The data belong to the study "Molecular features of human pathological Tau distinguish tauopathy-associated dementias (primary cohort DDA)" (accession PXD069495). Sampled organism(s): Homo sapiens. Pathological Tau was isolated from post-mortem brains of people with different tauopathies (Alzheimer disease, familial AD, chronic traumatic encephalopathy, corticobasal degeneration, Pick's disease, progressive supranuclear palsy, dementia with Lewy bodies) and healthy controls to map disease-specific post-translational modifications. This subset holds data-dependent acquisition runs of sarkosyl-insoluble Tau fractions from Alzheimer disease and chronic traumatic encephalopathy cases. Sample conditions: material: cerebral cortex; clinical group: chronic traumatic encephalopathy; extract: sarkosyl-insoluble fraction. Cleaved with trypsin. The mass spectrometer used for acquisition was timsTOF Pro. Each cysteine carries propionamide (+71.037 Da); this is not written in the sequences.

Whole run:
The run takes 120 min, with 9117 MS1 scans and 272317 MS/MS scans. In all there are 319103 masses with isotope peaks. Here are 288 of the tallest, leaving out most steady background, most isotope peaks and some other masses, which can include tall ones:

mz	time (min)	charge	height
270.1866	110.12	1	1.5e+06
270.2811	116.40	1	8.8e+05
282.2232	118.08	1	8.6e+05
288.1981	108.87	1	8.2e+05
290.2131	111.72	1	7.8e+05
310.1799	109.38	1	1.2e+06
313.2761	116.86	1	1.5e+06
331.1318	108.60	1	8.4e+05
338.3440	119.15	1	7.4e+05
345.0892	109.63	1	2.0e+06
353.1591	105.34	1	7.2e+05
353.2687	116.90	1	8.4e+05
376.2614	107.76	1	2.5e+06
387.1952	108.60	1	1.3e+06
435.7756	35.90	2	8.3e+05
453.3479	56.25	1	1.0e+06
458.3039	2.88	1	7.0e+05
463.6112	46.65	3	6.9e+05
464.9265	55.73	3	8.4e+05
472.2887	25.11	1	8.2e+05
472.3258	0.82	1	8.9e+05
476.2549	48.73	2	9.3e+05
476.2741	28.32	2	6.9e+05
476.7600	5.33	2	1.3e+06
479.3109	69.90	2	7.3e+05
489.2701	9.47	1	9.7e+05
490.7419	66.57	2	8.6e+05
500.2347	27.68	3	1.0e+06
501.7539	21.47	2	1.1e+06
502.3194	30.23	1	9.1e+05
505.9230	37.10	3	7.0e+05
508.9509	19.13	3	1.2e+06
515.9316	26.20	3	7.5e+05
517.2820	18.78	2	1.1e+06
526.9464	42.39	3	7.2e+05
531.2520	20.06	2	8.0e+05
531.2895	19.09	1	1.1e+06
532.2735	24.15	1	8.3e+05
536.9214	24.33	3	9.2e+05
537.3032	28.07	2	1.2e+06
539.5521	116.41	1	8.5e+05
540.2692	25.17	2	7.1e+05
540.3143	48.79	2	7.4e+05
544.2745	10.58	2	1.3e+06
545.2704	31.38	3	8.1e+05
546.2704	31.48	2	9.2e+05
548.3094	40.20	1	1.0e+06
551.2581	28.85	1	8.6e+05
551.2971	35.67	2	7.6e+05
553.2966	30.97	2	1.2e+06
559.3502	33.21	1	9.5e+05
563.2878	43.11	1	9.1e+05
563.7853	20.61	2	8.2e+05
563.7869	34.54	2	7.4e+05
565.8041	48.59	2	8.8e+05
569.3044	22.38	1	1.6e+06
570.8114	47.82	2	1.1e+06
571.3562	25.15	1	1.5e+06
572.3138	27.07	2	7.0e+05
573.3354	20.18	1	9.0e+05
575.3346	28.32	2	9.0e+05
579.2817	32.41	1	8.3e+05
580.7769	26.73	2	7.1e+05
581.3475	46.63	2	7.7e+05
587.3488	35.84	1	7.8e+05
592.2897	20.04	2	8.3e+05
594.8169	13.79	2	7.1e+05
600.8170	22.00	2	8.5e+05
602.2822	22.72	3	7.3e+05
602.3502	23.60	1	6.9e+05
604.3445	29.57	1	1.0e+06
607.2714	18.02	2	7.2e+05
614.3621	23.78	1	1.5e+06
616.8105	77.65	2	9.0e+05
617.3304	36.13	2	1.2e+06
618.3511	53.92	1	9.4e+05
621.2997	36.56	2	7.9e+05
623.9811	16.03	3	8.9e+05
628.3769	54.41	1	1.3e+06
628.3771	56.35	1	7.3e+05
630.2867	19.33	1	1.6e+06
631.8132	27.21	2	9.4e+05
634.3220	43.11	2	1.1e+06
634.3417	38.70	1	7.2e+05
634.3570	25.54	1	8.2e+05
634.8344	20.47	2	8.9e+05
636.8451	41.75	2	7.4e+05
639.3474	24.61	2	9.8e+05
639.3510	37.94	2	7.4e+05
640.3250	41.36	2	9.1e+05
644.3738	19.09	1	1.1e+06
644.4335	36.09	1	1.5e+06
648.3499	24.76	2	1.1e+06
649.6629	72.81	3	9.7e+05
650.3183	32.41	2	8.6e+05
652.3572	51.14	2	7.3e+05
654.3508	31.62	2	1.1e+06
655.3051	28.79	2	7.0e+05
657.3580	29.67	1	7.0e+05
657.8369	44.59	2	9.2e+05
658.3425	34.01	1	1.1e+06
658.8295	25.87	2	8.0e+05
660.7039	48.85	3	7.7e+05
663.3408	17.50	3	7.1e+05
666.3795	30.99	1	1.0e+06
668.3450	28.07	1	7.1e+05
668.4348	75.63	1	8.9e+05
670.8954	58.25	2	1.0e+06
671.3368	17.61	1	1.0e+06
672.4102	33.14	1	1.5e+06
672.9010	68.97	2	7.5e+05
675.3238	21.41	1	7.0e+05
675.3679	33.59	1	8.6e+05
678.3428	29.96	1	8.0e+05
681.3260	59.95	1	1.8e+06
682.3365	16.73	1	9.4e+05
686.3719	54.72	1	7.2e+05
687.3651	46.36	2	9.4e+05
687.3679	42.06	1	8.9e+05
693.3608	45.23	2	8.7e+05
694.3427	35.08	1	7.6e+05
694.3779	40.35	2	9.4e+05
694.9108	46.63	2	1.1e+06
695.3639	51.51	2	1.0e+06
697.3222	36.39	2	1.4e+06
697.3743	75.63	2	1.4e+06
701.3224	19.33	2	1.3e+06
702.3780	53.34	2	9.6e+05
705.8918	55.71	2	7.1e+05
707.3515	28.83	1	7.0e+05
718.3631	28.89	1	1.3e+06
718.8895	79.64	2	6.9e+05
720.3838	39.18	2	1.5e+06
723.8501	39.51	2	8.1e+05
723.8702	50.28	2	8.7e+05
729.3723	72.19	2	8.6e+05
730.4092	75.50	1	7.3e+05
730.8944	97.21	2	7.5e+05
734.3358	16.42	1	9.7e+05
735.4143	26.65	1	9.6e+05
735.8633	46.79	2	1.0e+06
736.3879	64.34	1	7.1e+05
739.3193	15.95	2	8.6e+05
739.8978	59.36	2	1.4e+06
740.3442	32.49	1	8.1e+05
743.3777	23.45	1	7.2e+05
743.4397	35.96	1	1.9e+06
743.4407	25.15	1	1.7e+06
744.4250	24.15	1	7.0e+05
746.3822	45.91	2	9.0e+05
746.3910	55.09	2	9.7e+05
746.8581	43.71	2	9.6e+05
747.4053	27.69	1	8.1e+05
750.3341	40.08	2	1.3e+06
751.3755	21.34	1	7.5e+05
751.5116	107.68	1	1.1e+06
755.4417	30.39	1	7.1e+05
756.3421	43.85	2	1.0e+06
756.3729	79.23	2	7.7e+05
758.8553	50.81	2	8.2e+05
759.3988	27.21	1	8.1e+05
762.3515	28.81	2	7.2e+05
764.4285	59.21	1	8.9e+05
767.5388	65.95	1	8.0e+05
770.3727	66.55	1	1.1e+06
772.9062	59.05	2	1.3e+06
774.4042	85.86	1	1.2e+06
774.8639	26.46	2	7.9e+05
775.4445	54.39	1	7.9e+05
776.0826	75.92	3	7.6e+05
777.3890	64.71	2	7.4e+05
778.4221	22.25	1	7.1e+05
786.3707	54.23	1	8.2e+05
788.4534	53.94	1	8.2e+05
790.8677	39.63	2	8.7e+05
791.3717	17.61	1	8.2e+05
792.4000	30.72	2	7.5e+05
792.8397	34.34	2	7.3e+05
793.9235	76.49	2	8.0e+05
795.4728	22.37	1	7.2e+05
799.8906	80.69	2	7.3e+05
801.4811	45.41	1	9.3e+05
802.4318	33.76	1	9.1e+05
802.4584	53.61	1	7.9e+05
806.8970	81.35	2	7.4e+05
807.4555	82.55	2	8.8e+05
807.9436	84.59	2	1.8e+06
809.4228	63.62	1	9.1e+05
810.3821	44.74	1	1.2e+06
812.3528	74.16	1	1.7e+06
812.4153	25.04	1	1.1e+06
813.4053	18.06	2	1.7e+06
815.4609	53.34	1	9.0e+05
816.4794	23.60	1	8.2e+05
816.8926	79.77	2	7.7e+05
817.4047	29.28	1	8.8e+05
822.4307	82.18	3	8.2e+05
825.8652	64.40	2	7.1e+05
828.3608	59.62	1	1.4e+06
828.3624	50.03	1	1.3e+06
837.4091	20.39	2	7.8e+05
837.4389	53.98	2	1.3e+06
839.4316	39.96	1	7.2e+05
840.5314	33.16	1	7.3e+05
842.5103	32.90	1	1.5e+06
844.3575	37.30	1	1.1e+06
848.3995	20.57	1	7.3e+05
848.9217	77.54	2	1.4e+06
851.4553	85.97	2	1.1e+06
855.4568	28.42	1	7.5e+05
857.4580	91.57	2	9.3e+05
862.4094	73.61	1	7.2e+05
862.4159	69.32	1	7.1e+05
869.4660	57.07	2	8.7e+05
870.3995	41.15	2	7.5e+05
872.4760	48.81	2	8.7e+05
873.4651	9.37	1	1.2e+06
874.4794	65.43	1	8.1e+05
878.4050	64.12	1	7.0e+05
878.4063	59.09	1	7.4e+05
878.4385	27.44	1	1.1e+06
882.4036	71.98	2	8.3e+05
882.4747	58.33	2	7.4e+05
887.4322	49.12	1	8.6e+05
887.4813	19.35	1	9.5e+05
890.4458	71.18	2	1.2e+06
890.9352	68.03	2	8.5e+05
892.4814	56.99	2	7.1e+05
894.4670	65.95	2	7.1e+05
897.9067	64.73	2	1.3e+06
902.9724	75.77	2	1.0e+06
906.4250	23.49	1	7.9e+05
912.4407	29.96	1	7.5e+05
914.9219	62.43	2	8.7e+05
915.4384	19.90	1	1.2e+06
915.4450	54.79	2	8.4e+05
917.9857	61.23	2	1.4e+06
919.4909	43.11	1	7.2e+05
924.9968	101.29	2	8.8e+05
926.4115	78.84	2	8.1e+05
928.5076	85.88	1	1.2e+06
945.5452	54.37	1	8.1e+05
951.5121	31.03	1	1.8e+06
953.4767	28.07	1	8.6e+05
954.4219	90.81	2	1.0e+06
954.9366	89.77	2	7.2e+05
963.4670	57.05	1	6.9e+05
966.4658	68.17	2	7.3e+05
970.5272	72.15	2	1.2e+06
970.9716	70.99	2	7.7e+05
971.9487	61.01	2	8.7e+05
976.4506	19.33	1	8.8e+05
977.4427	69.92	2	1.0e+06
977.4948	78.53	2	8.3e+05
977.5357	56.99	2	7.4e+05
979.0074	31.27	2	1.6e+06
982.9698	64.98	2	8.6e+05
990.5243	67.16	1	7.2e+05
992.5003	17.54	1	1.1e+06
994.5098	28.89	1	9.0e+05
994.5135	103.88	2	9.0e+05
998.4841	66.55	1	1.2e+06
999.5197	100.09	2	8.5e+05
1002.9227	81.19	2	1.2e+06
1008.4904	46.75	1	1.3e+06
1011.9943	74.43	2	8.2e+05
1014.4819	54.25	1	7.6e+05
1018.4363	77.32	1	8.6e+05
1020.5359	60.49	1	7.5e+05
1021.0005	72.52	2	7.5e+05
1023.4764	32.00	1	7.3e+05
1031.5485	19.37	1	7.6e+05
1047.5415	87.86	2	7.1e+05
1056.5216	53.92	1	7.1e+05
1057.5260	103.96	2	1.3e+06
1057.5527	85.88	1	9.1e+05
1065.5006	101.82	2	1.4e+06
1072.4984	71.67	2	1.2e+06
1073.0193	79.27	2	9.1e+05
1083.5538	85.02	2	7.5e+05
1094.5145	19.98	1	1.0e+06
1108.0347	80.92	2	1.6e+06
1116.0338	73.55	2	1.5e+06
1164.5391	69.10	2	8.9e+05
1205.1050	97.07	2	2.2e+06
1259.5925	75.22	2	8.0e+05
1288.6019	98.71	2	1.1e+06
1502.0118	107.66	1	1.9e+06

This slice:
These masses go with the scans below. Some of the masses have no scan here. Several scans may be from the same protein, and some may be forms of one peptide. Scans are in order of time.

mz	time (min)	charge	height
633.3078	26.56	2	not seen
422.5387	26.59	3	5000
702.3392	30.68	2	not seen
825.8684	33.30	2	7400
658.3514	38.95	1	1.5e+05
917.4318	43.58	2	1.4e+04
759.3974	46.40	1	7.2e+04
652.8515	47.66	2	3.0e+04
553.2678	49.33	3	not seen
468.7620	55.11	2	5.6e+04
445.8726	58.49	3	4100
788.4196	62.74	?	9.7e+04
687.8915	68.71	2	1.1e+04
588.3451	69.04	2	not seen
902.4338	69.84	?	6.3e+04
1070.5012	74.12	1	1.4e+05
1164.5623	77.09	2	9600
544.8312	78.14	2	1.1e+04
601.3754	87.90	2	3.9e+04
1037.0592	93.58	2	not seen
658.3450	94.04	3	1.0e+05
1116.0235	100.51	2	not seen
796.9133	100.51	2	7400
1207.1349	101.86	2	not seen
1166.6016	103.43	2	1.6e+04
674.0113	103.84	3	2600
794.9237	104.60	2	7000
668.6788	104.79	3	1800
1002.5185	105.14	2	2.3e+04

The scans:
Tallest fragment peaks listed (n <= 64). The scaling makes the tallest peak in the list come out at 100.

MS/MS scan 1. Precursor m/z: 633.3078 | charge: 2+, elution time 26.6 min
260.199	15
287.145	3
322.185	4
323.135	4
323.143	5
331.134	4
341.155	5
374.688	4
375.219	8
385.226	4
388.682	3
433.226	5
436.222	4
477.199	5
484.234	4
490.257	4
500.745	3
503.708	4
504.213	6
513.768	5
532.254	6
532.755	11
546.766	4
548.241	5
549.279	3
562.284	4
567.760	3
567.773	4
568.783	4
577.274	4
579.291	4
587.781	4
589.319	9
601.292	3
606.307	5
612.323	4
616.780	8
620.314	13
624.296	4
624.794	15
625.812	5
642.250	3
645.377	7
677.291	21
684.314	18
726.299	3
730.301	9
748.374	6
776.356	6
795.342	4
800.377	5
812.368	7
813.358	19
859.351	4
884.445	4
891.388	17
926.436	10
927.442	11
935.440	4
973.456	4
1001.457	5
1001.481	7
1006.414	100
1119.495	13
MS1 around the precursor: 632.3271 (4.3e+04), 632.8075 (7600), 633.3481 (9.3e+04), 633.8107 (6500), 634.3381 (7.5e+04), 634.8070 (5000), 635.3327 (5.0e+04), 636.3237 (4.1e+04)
Explained peaks: 260.199 y2 +IK | 375.219 y3 +D | 490.257 y4 +D | 589.319 y5 +V | 433.226 b3 +FER | 677.291 b5 +ED | 776.356 b6 +V | 388.682 b6++ | 891.388 b7 +D | 1006.414 b8 +D | 503.708 b8++ | 1119.495 b9 +I | 624.296 prec-H2O++ | 624.794 prec-NH3++
Best match: FEREDVDDIK, 0.99

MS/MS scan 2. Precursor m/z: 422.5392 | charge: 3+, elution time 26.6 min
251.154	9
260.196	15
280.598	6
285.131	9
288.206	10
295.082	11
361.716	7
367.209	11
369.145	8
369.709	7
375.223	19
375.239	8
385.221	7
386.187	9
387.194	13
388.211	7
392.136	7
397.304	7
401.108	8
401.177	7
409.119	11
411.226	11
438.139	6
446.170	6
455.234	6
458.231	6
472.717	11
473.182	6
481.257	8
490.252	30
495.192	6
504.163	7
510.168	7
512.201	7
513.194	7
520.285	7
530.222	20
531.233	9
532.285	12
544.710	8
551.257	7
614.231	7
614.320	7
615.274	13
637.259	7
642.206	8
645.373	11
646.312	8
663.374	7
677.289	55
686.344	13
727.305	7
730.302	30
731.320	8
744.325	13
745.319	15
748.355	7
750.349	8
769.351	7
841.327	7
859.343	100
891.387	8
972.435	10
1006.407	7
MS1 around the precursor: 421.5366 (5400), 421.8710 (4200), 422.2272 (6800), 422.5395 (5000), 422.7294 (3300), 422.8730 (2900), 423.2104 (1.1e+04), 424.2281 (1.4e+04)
Same neutral mass as scan 1, at another charge and at about the same time. Recurring here: that scan's b5, b7, b8, y2, y3 and y4.
Explained peaks: 260.196 y2 +IK | 375.223 y3 +D | 490.252 y4 +D | 677.289 b5 | 891.387 b7 +VD | 1006.407 b8 +D | 686.344 y6-H2O | 551.257 y9-NH3++ | 495.192 b8-NH3++ | 401.177 RED internal | 530.222 ERED internal
Best match: FEREDVDDIK, 0.90

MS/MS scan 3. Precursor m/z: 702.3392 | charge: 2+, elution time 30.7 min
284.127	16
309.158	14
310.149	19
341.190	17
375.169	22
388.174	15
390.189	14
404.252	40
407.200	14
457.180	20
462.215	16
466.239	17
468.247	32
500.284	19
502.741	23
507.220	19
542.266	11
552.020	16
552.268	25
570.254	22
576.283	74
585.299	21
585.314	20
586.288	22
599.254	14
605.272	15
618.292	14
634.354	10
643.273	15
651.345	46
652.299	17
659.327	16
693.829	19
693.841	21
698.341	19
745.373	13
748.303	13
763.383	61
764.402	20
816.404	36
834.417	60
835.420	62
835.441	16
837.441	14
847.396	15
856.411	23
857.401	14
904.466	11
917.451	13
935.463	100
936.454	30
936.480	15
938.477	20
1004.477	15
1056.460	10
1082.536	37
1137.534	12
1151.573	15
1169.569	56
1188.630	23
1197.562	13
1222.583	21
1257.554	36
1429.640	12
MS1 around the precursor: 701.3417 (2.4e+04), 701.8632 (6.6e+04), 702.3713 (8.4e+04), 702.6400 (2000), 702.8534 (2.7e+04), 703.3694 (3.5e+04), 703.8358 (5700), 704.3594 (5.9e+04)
Explained peaks: 404.252 y3 +KEK | 763.383 y6 +ETE | 834.417 y7 +A | 935.463 y8 +T | 468.247 y8++ | 1082.536 y9 +F | 1169.569 y10 +S | 585.299 y10++ | 570.254 b5 | 1257.554 b11 | 745.373 y6-H2O | 816.404 y7-H2O | 917.451 y8-H2O | 1151.573 y10-H2O | 576.283 y10-H2O++ | 693.829 prec-NH3++ | 835.420 y7 13C
Best match: SFSFTAETEKEK, 0.99

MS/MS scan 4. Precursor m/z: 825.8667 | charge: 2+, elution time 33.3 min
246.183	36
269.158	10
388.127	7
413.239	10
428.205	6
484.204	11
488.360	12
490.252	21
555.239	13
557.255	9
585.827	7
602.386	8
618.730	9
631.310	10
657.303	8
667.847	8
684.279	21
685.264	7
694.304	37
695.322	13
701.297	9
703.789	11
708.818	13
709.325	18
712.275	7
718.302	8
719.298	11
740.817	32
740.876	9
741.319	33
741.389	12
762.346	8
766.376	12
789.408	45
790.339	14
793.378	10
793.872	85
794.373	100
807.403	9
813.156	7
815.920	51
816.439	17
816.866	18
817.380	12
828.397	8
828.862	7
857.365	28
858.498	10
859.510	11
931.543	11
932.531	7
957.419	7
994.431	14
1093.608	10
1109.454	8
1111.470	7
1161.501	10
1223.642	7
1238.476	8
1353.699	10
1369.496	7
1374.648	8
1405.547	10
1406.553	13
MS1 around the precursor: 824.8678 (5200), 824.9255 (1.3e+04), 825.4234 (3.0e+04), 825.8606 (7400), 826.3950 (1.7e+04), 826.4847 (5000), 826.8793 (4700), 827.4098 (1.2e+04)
Explained peaks: 246.183 y2 +VK | 490.252 y4 +ED | 694.304 y6 +GM(ox) | 857.365 y7 +Y | 994.431 y8 +H | 1109.454 y9 +D | 555.239 y9++ | 1238.476 y10 +E | 684.279 y11++ +E | 740.817 y12++ +L | 790.339 y13++ +V | 413.239 b4 | 657.303 b6 +ED | 794.373 b7 +H | 957.419 b8 +Y | 1161.501 b10 +GM(ox) | 1405.547 b12 +ED | 708.818 y12-CH4SO++ | 766.376 a7 | 793.872 prec-CH4SO++ | 816.866 prec-H2O++ | 709.325 y12-CH4SO++ 13C | 741.319 y12++ 13C | 1406.553 b12 13C
Best match: AVLEEDHYGM(ox)EDVK, 0.99

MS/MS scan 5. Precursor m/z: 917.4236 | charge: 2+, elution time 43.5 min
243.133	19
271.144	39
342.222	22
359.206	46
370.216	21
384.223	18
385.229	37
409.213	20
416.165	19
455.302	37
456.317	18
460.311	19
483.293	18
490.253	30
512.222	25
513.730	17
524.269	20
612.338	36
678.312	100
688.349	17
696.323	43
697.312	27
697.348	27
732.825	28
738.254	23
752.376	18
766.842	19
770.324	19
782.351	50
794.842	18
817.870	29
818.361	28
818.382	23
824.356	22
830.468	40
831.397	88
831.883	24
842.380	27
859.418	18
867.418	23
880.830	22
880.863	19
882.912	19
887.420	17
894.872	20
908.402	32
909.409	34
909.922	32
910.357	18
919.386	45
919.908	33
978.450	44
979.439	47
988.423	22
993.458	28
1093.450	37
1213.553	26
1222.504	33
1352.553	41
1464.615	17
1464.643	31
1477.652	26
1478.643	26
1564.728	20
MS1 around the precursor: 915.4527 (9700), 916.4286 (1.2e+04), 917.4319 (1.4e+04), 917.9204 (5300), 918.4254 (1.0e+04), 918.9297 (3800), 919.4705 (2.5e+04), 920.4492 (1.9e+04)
Explained peaks: 490.253 y4 | 678.312 y6 +GM | 978.450 y8 +HY | 1093.450 y9 +D | 1222.504 y10 +E | 1464.643 y12 +LE | 732.825 y12++ | 782.351 y13++ +V | 817.870 y14++ +A | 271.144 b3 +AQA | 483.293 b5 +VL | 612.338 b6 +E | 993.458 b9 +EDH | 1213.553 b11 +YG | 794.842 b14++ +MED | 824.356 y7-NH3 | 455.302 a5 | 908.402 prec-H2O++
Best match: AQAVLEEDHYGMEDVK, 0.99

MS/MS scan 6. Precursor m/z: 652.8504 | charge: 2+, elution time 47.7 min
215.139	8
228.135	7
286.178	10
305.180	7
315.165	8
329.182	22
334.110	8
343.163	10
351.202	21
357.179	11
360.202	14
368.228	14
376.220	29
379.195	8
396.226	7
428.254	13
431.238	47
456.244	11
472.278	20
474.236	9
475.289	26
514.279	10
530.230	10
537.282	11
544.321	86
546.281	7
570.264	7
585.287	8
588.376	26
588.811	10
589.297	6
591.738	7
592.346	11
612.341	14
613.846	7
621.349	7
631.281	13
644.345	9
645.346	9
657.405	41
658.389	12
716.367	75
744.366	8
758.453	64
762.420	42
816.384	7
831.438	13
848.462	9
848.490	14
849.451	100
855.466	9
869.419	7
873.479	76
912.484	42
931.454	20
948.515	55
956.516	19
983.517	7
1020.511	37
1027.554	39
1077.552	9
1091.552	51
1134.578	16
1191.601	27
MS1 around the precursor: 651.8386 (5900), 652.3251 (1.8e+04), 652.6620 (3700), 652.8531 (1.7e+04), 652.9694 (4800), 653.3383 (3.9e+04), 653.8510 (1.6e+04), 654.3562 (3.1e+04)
Explained peaks: 305.180 y3 +GTK | 376.220 y4 +A | 475.289 y5 +V | 588.376 y6 +L | 762.420 y7 +C | 849.451 y8 +S | 948.515 y9 +V | 1077.552 y10 +E | 1134.578 y11 +G | 1191.601 y12 +G | 228.135 b3 +LGG | 357.179 b4 +E | 456.244 b5 +V | 286.178 y6-NH3++ | 831.438 y8-H2O | 329.182 a4 | 428.254 a5 | 644.345 prec-NH3++ | 343.163 GGEV internal | 474.236 VSCL internal
Best match: LGGEVSCLVAGTK, 0.99

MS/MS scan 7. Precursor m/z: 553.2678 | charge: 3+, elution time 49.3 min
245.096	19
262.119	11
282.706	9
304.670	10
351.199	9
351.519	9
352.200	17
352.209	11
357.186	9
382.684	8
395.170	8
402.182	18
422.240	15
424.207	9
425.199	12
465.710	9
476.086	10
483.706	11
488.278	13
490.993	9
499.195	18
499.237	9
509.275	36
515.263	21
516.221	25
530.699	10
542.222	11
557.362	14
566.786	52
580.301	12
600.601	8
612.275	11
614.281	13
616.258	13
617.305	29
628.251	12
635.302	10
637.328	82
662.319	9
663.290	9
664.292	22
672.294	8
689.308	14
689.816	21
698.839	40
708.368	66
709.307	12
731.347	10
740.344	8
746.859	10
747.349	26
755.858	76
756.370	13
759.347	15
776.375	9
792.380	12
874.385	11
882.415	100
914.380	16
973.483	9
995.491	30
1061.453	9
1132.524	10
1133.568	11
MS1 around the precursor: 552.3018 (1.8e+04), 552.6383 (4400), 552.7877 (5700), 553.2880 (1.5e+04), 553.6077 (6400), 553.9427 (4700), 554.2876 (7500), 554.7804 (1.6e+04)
Explained peaks: 351.199 y3 +FGK | 422.240 y4 +A | 509.275 y5 +S | 580.301 y6 +A | 637.328 y7 +G | 708.368 y8 +A | 882.415 y9 +C | 995.491 y10 +I | 566.786 y11++ +H | 617.305 y12++ +T | 698.839 y13++ +Y | 755.858 y14++ +N | 262.119 b2 +FN | 663.290 b5 +YTH | 776.375 b6 +I | 746.859 y14-H2O++ | 245.096 b2-NH3 | 759.347 b6-NH3 | 1061.453 b9-NH3 | 352.200 THI internal | 425.199 HIC internal | 515.263 YTHI internal | 516.221 NYTH internal
Best match: FNYTHICAGASAFGK, 0.99

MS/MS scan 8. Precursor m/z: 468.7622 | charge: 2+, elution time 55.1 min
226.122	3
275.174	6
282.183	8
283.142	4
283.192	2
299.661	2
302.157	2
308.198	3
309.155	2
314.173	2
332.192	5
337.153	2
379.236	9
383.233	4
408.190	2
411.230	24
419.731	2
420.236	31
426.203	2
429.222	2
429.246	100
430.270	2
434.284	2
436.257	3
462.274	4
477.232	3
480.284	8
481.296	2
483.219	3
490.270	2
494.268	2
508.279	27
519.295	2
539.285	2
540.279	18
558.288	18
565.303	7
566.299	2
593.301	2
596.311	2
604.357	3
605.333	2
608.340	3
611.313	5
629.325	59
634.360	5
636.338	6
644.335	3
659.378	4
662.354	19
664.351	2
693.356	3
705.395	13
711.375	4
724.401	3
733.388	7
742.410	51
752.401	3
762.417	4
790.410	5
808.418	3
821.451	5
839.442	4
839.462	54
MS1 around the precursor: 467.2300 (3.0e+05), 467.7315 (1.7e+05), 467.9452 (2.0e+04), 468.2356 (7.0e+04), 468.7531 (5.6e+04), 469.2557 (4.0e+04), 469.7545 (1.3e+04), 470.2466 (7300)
Explained peaks: 429.246 y4 | 839.462 y8 | 420.236 y8++ | 508.279 b5 | 565.303 b6 +G | 693.356 b7 +Q | 790.410 b8 +P | 821.451 y8-H2O | 411.230 y8-H2O++ | 490.270 b5-H2O | 480.284 a5 | 762.417 a8 | 282.183 APL internal | 283.142 GQP internal
Best match: PEAPLGQPK, 0.80 or anything else, 0.20

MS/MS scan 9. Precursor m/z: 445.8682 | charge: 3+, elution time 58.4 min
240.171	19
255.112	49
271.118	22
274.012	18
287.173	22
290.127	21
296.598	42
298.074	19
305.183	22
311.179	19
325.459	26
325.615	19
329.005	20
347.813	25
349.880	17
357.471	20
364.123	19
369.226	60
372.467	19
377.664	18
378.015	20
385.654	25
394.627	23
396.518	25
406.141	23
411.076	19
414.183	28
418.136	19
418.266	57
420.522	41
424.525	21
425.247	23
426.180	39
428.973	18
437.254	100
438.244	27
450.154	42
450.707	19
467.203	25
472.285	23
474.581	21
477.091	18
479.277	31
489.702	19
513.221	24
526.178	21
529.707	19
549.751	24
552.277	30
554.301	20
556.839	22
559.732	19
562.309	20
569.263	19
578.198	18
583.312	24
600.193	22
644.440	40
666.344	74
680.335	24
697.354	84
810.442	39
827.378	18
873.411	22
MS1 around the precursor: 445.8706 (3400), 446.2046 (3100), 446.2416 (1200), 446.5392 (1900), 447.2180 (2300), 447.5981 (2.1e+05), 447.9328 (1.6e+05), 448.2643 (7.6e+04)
Explained peaks: no assignments
Best match: no peptide assigned

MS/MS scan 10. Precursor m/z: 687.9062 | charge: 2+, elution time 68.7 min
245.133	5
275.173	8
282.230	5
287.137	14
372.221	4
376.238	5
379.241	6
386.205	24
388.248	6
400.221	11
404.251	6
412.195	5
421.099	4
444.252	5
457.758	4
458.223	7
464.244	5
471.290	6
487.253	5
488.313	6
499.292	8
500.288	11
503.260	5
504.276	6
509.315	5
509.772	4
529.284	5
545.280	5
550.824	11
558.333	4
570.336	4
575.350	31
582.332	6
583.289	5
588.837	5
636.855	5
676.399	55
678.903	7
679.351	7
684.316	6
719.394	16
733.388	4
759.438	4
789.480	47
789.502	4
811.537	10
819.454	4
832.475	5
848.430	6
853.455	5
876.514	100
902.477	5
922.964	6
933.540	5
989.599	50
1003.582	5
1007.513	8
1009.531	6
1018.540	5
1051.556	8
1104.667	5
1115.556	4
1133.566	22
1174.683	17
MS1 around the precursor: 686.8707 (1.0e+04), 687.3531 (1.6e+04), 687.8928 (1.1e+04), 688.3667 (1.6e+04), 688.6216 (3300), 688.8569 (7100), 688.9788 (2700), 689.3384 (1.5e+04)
Explained peaks: 488.313 y4 | 575.350 y5 +S | 676.399 y6 +T | 789.480 y7 +L | 876.514 y8 +S | 989.599 y9 +L | 1174.683 y11 +GQ | 386.205 b4 | 499.292 b5 +L | 471.290 y4-NH3 | 558.333 y5-NH3 | 550.824 y10-NH3++ | 678.903 prec-H2O++ | 287.137 TGQ internal | 400.221 TGQL internal
Best match: VTGQLSLTSLSLR, 0.99

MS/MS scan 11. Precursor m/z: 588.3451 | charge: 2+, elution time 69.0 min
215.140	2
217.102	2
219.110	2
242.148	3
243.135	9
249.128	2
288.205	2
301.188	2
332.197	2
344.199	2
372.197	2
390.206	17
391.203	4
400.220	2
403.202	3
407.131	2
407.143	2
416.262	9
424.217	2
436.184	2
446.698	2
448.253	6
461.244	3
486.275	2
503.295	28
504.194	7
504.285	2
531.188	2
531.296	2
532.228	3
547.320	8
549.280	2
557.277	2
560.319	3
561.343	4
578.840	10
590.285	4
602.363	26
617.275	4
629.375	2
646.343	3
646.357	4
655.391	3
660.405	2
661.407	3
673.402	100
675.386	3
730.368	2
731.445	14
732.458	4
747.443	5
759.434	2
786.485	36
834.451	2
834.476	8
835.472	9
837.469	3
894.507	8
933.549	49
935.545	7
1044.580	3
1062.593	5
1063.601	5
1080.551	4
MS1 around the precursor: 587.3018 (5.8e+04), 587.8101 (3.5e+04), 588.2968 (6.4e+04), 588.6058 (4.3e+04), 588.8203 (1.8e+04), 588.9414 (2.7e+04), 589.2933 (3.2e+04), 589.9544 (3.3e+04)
Explained peaks: 288.205 y2 +LR | 416.262 y3 +Q | 602.363 y5 +VS | 786.485 y7 +IA | 933.549 y8 +F | 1062.593 y9 +E | 243.135 b2 +LE | 390.206 b3 +F | 503.295 b4 +I | 673.402 b6 +AV | 486.275 y4-NH3 | 1044.580 y9-H2O | 372.197 b3-H2O | 655.391 b6-H2O | 215.140 a2 | 242.148 QL internal | 332.197 FIA internal | 461.244 EFIA internal | 1063.601 y9 13C
Best match: LEFIAVSQLR, 0.99

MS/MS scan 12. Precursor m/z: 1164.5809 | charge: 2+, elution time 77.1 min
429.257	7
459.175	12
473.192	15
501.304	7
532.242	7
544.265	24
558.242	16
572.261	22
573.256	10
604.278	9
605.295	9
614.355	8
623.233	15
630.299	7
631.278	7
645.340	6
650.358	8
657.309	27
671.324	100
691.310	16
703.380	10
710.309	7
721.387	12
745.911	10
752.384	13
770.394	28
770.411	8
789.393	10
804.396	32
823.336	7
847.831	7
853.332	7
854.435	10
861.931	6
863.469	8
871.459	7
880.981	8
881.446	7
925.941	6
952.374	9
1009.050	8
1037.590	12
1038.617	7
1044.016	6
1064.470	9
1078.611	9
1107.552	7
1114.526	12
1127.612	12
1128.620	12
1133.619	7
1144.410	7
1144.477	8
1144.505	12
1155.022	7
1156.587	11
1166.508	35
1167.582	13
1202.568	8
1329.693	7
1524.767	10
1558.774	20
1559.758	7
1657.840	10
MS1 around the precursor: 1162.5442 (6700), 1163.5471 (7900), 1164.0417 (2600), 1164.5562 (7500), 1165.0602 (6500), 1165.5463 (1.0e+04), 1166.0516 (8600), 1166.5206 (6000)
Explained peaks: 604.278 y5 | 691.310 y6 +S | 804.396 y7 +L | 1127.612 y10 +PLI | 1329.693 y12 +DS | 1558.774 y14 +TQ | 1657.840 y15 +V | 473.192 b4 | 572.261 b5 +V | 671.324 b6 +V | 770.394 b7 +V | 1114.526 b10 +TQD | 1524.767 b14 | 752.384 b7-H2O | 544.265 a5 | 459.175 EDDV internal | 1128.620 y10 13C
Best match: IEDDVVVTQDSPLILSADCPK, 0.99

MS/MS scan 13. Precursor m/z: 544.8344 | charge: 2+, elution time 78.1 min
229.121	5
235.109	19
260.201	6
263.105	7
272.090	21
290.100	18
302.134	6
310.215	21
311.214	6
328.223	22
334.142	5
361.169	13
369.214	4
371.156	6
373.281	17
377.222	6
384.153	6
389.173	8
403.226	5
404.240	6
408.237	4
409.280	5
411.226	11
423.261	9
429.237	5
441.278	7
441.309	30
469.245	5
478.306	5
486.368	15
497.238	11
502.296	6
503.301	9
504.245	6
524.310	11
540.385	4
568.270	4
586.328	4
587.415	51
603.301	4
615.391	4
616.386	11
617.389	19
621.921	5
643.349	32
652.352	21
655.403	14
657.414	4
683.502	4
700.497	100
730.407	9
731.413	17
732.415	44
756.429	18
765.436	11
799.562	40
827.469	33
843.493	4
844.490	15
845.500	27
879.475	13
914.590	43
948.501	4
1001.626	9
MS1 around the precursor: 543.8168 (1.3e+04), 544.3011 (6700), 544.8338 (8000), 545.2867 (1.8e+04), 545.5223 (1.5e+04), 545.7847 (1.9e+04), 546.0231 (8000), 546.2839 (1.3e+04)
Explained peaks: 260.201 y2 +IK | 373.281 y3 +L | 486.368 y4 +L | 587.415 y5 +T | 700.497 y6 +L | 799.562 y7 +V | 914.590 y8 +D | 1001.626 y9 +S | 290.100 b3 +SSD | 389.173 b4 +V | 603.301 b6 +LT | 272.090 b3-H2O | 371.156 b4-H2O | 302.134 SDV internal | 310.215 LTL-H2O internal | 328.223 LTL internal | 429.237 DVLT internal | 441.309 LTLL internal
Best match: SSDVLTLLIK, 0.99

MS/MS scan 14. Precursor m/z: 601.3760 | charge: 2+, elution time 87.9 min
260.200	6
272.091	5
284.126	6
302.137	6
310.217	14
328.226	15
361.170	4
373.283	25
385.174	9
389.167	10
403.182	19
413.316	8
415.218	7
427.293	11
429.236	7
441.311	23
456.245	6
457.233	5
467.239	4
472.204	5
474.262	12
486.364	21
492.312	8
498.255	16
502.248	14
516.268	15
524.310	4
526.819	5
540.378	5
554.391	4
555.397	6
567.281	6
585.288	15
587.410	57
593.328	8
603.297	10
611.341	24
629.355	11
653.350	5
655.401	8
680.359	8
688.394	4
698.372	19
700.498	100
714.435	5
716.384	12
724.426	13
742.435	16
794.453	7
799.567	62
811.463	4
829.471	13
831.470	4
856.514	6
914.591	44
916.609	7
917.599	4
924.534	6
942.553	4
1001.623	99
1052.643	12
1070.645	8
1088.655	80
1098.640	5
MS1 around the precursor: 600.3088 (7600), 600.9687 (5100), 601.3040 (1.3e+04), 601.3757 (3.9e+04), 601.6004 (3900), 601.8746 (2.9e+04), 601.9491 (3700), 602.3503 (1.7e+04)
Compared with scan 13, this peptide measures about 113.08 Da heavier. The peaks in common include scan 13's y2, y3, y4, y5, y6, y7, y8 and y9. Moved by the same mass: scan 13's b3 to 403.182 (b4 here), b4 to 502.248 (b5 here), b6 to 716.384 (b7 here).
Explained peaks: 260.200 y2 +IK | 373.283 y3 +L | 486.364 y4 +L | 587.410 y5 +T | 700.498 y6 +L | 799.567 y7 +V | 914.591 y8 +D | 1001.623 y9 +S | 1088.655 y10 +S | 403.182 b4 | 502.248 b5 +V | 716.384 b7 +LT | 829.471 b8 +L | 942.553 b9 +L | 492.312 y9-H2O++ | 1070.645 y10-H2O | 385.174 b4-H2O | 698.372 b7-H2O | 811.463 b8-H2O | 924.534 b9-H2O | 284.126 SDV-H2O internal | 302.137 SDV internal | 328.226 LTL internal | 389.167 SSDV internal | 415.218 SDVL internal | 427.293 VLTL internal | 429.236 DVLT internal
Best match: LSSDVLTLLIK, 0.99

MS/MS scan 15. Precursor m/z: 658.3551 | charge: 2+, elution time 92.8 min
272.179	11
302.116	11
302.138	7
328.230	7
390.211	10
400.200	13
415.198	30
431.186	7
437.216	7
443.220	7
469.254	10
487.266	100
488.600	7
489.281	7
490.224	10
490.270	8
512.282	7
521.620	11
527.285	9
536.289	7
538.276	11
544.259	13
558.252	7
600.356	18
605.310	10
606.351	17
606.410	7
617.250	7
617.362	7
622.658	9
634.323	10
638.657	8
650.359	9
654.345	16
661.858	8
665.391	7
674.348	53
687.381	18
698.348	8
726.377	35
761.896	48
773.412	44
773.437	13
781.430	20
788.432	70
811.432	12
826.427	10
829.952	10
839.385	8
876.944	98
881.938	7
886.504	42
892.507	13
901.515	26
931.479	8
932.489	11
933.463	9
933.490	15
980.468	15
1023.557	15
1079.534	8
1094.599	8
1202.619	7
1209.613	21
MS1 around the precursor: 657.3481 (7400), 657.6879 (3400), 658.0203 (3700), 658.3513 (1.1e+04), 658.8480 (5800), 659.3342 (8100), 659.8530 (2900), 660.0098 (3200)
Explained peaks: 390.211 y3 +WGK | 487.266 y4 +P | 600.356 y5 +I | 687.381 y6 +S | 788.432 y7 +T | 901.515 y8 +L | 1202.619 y10 +DW | 415.198 b3 +LDW | 469.254 y4-H2O | 698.348 b6-H2O | 811.432 b7-H2O
Best match: LDWLTSIPWGK, 0.99

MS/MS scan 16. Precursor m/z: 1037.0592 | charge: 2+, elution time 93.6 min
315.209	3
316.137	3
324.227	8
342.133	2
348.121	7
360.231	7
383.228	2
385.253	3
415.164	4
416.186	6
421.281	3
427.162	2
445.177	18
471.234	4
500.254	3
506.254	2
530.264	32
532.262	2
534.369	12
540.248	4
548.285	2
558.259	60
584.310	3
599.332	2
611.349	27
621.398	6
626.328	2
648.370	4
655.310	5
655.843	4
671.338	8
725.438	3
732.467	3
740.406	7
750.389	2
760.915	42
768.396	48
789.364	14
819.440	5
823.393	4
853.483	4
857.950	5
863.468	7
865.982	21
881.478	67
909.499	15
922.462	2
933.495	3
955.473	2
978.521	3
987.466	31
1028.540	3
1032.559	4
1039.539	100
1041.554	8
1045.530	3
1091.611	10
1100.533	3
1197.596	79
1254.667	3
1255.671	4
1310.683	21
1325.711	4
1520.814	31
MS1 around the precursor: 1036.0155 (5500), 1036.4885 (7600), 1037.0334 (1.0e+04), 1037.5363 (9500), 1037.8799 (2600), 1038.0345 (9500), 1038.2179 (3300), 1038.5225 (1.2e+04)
Explained peaks: 385.253 y3 +PLR | 611.349 y5 +PE | 1041.554 y9 | 1254.667 y11 +NV | 1325.711 y12 +A | 360.231 b3 +VLF | 819.440 b7 | 933.495 b8 +N | 1032.559 b9 +V | 922.462 y16-NH3++ | 978.521 y17-H2O++ | 1028.540 prec-NH3++ | 1255.671 y11 13C
Best match: VLFICTANVTDTIPEPLR, 0.90

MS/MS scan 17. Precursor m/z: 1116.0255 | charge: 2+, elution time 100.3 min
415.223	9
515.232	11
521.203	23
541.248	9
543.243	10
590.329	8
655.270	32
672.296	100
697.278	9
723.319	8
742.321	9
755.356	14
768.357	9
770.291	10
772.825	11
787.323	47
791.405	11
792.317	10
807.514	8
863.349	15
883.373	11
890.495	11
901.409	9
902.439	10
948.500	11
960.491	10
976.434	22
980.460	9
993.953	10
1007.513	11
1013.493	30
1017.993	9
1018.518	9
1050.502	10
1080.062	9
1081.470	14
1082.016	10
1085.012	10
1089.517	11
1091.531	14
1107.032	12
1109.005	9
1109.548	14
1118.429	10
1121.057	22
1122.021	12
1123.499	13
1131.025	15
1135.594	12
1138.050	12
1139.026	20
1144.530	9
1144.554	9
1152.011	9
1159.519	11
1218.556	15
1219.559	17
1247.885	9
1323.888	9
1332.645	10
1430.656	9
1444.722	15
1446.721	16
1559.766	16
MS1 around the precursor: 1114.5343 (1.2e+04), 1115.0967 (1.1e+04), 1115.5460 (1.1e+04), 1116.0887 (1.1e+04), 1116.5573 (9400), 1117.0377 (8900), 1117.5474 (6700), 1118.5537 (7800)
Explained peaks: 672.296 y6 | 787.323 y7 +D | 1013.493 y9 +LL | 521.203 b5 | 792.317 b8 +PSS | 863.349 b9 +A | 976.434 b10 +L | 1089.517 b11 +L | 1218.556 b12 +E | 1444.722 b14 +LL | 1559.766 b15 +D | 655.270 y6-NH3 | 770.291 y7-NH3 | 883.373 y8-NH3 | 1107.032 prec-H2O++ | 1219.559 b12 13C
Best match: GYQGDPSSALLELLDPEQNAN, 0.90

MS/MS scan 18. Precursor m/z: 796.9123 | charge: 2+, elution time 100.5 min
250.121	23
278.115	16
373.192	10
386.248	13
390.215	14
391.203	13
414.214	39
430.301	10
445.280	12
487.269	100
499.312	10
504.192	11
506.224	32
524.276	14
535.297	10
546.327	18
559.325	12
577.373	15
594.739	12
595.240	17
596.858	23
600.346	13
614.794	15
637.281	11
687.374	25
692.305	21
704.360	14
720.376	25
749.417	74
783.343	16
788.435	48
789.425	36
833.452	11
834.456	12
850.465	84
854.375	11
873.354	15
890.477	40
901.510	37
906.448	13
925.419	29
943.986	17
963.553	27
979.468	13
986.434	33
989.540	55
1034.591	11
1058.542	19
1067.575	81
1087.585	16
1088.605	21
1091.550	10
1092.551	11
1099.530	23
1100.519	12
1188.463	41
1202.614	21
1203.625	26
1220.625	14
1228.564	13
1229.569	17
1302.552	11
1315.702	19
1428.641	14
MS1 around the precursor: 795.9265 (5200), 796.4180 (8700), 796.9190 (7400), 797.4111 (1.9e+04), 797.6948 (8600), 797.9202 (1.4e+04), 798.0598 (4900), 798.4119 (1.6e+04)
Relative to scan 15, this peptide measures about 277.11 Da heavier. Shared peaks include scan 15's y3, y4, y5, y6, y7, y8 and y10. Moved by the same mass: that scan's b3 to 692.305 (b5 here).
Explained peaks: 390.215 y3 +WGK | 487.269 y4 +P | 600.346 y5 +I | 687.374 y6 +S | 788.435 y7 +T | 901.510 y8 +L | 1087.585 y9 +W | 1202.614 y10 +D | 1315.702 y11 +L | 278.115 b2 +NY | 391.203 b3 +L | 506.224 b4 +D | 692.305 b5 +W | 906.448 b7 +LT | 1203.625 b10 +SIP | 535.297 y9-H2O++ | 373.192 b3-H2O | 250.121 a2
Best match: NYLDWLTSIPWGK, 0.99

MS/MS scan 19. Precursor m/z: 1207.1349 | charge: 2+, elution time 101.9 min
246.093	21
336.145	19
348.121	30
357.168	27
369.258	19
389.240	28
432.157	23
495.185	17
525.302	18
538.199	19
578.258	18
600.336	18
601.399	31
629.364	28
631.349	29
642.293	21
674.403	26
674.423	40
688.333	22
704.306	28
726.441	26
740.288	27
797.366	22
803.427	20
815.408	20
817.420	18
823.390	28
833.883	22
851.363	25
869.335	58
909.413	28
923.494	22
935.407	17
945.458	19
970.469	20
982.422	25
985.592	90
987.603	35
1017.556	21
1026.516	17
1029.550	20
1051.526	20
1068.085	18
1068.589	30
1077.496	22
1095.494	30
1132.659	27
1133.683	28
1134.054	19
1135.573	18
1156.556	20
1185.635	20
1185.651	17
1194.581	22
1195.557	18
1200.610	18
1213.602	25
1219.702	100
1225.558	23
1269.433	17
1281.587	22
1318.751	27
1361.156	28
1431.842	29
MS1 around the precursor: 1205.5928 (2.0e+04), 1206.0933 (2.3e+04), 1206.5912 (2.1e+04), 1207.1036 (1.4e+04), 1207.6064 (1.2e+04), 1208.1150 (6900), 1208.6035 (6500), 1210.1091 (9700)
Explained peaks: 389.240 y3 +EIK | 601.399 y5 +IV | 985.592 y9 | 1132.659 y10 +F | 1219.702 y11 +S | 1318.751 y12 +V | 1431.842 y13 +L | 1017.556 y19++ | 1068.085 y20++ +T | 495.185 b4 | 740.288 b7 +STG | 869.335 b8 +E | 982.422 b9 +I | 1095.494 b10 +L | 1194.581 b11 +V | 1281.587 b12 +S | 1077.496 b10-H2O | 348.121 MTD internal | 1068.589 y20++ 13C
Best match: FMTDSTGEILVSFPLSSIVEIK, 0.99

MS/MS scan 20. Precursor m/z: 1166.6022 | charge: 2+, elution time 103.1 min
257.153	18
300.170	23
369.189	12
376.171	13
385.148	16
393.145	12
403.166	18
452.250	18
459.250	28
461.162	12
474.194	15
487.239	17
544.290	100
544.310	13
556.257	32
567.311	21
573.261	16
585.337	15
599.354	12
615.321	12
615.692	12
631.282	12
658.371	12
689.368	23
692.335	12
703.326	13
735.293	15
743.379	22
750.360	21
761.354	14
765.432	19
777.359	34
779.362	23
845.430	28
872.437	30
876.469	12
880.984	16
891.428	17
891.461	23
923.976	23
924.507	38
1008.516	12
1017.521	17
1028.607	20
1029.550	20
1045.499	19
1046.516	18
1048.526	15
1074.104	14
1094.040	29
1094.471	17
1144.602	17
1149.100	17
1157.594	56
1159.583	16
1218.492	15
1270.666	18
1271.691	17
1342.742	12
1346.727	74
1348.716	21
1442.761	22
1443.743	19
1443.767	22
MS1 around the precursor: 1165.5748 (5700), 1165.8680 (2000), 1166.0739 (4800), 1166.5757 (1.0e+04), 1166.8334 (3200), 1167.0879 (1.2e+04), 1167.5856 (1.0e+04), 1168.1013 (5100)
Explained peaks: 544.290 y4 | 615.321 y5 +A | 743.379 y7 +GA | 1157.594 y11 | 1270.666 y12 +I | 1442.761 y14 +TA | 923.976 y18++ | 573.261 b5 | 777.359 b7 +FG | 1008.516 y19-NH3++ | 872.437 b8-H2O | 1443.767 y14 13C
Best match: ADIWSFGITAIELATGAAPYHK, 0.90

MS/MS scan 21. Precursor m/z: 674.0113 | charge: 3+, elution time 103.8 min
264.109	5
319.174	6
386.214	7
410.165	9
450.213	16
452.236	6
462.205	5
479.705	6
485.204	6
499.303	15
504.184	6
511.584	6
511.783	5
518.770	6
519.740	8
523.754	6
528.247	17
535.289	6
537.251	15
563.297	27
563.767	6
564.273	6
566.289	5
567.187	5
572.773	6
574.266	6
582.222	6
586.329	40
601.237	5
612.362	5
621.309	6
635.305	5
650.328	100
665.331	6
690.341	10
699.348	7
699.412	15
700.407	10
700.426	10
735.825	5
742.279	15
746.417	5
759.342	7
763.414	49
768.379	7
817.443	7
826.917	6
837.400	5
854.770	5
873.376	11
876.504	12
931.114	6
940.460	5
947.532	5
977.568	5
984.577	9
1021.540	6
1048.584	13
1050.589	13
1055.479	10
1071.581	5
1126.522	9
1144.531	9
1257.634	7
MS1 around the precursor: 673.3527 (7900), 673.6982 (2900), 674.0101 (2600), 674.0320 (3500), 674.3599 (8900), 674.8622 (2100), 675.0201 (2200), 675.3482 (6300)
Explained peaks: 450.213 y4 | 563.297 y5 +L | 650.328 y6 +S | 763.414 y7 +L | 876.504 y8 +L | 947.532 y9 +A | 1048.584 y10 +T | 485.204 b6 | 873.376 b9 +CTI | 1144.531 b12 +VTA | 386.214 y4-CH4SO | 499.303 y5-CH4SO | 586.329 y6-CH4SO | 699.412 y7-CH4SO | 410.165 b5-H2O | 742.279 b8-H2O | 1055.479 b11-H2O | 1126.522 b12-H2O
Best match: DGPSAGCTIVTALLSLAM(ox)GR, 0.90

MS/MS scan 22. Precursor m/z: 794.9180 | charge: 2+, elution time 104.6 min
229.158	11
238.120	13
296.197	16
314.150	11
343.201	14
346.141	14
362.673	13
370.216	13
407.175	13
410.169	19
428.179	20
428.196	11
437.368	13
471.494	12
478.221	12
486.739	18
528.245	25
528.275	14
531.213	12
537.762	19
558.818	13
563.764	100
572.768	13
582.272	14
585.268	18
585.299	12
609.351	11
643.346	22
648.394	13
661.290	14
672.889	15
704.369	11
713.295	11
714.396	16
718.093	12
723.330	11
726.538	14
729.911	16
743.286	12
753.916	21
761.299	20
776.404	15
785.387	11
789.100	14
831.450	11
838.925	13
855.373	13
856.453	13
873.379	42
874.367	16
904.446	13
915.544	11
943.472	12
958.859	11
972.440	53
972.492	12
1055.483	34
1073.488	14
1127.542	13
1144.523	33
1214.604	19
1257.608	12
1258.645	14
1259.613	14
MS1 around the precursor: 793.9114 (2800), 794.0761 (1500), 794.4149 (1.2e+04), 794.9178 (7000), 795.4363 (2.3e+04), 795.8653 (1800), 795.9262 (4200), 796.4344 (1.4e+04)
Explained peaks: 428.179 b5 | 873.379 b9 | 972.440 b10 +V | 1073.488 b11 +T | 1144.523 b12 +A | 1257.608 b13 +L | 410.169 b5-H2O | 1055.483 b11-H2O
Best match: DGPSAGCTIVTALLSL, 0.85 or anything else, 0.15

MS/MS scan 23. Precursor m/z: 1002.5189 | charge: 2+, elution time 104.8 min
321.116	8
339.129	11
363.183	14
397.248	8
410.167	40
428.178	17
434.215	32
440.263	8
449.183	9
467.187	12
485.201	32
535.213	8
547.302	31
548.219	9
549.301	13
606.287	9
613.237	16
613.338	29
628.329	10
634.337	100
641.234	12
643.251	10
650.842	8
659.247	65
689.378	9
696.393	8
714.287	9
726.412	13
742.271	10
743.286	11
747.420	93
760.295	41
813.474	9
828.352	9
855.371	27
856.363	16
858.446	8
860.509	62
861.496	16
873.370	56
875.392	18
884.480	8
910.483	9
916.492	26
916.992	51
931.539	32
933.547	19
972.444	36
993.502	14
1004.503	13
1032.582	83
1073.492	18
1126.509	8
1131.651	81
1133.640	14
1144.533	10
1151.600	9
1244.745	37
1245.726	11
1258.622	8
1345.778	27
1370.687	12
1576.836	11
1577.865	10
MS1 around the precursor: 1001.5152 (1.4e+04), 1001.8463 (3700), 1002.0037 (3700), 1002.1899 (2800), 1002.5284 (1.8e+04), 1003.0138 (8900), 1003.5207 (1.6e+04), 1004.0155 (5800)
Against scan 21, the neutral mass is about 15.99 Da lighter. Shared peaks include that scan's b6, b9 and b12. Moved by the same mass: scan 21's y4 to 434.215, y5 to 547.302, y6 to 634.337, y7 to 747.420, y8 to 860.509.
Explained peaks: 363.183 y3 +MGR | 434.215 y4 +A | 547.302 y5 +L | 634.337 y6 +S | 747.420 y7 +L | 860.509 y8 +L | 931.539 y9 +A | 1032.582 y10 +T | 1131.651 y11 +V | 1244.745 y12 +I | 1345.778 y13 +T | 1576.836 y15 +GC | 916.492 y18++ +PSA | 428.178 b5 | 485.201 b6 +G | 659.247 b7 +C | 760.295 b8 +T | 873.370 b9 +I | 972.444 b10 +V | 1073.492 b11 +T | 1144.533 b12 +A | 1370.687 b14 +LL | 339.129 b4-H2O | 410.167 b5-H2O | 467.187 b6-H2O | 641.234 b7-H2O | 742.271 b8-H2O | 855.371 b9-H2O | 1126.509 b12-H2O | 993.502 prec-H2O++ | 916.992 y18++ 13C
Best match: DGPSAGCTIVTALLSLAMGR, 0.99

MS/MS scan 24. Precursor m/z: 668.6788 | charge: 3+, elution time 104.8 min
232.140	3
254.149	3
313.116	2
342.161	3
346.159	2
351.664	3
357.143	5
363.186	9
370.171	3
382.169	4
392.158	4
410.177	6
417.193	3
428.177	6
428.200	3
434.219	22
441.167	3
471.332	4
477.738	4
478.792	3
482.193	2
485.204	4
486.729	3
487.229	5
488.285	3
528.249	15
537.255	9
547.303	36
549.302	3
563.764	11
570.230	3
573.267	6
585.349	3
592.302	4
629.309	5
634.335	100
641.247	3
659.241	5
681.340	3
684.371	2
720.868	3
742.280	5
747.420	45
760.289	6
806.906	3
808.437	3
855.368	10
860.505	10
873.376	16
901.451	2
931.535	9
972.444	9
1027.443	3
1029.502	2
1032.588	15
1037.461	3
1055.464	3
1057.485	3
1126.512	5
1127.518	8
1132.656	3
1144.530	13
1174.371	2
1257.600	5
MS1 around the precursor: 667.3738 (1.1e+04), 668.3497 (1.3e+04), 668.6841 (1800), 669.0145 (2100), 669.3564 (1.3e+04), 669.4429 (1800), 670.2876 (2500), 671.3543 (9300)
The same neutral mass as scan 23, in a different charge state and at about the same time. Recurring here: scan 23's y3, y4, y5, y6, y7, y8, y9 and y10.
Explained peaks: 232.140 y2 +GR | 363.186 y3 +M | 434.219 y4 +A | 547.303 y5 +L | 634.335 y6 +S | 747.420 y7 +L | 860.505 y8 +L | 931.535 y9 +A | 1032.588 y10 +T | 357.143 b4 | 428.177 b5 +A | 485.204 b6 +G | 659.241 b7 +C | 760.289 b8 +T | 873.376 b9 +I | 972.444 b10 +V | 1144.530 b12 +TA | 1257.600 b13 +L | 346.159 y3-NH3 | 417.193 y4-NH3 | 742.280 b8-H2O | 855.368 b9-H2O | 1055.464 b11-H2O | 1126.512 b12-H2O
Best match: DGPSAGCTIVTALLSLAMGR, 0.99

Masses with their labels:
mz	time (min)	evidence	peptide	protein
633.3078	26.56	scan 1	FEREDVDDIK	SNAP47
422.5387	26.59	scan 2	FEREDVDDIK	SNAP47
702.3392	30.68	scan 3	SFSFTAETEKEK	ARAP2
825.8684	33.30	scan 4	AVLEEDHYGM(ox)EDVK	LONP1
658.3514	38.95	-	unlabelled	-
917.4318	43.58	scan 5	AQAVLEEDHYGMEDVK	LONP1
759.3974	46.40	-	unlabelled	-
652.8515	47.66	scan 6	LGGEVSCLVAGTK	ETFA
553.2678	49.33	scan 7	FNYTHICAGASAFGK	ETFA
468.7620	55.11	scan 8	PEAPLGQPK (uncertain)	ARAP2, if the peptide is right
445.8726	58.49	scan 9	unlabelled	-
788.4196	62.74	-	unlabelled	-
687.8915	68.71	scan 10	VTGQLSLTSLSLR	SNAP47
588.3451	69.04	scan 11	LEFIAVSQLR	LONP1
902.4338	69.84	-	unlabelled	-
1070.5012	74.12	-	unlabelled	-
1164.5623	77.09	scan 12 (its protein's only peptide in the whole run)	IEDDVVVTQDSPLILSADCPK	XPNPEP3 (rests on one peptide)
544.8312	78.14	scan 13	SSDVLTLLIK	LONP1
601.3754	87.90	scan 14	LSSDVLTLLIK	LONP1
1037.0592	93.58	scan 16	VLFICTANVTDTIPEPLR	LONP1
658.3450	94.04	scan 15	LDWLTSIPWGK	LONP1
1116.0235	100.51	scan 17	GYQGDPSSALLELLDPEQNAN	LONP1
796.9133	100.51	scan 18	NYLDWLTSIPWGK	LONP1
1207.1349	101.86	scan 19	FMTDSTGEILVSFPLSSIVEIK	SNAP47
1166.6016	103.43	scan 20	ADIWSFGITAIELATGAAPYHK	OXSR1
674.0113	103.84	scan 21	DGPSAGCTIVTALLSLAM(ox)GR	LONP1
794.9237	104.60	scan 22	DGPSAGCTIVTALLSL	LONP1
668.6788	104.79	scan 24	DGPSAGCTIVTALLSLAMGR	LONP1
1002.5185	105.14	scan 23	DGPSAGCTIVTALLSLAMGR	LONP1

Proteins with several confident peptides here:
- Scans 1, 2, 10 and 19: 3 peptides of Synaptosomal-associated protein 47 (SNAP47, Q5SQN1). These scans cover residues 68-102 and 295-304 of its 464 residues.
- Scans 4, 5, 11, 13, 14, 15, 16, 17, 18, 21, 22, 23 and 24: 11 peptides of Lon protease homolog, mitochondrial (LONP1, P36776). These scans cover residues 460-472, 483-498, 502-511, 598-618, 633-650, 691-701 and 852-871 of its 959 residues.
- Scans 6 and 7: 2 peptides of Electron transfer flavoprotein subunit alpha, mitochondrial (ETFA, P13804). These scans cover residues 47-59 and 103-117 of its 333 residues.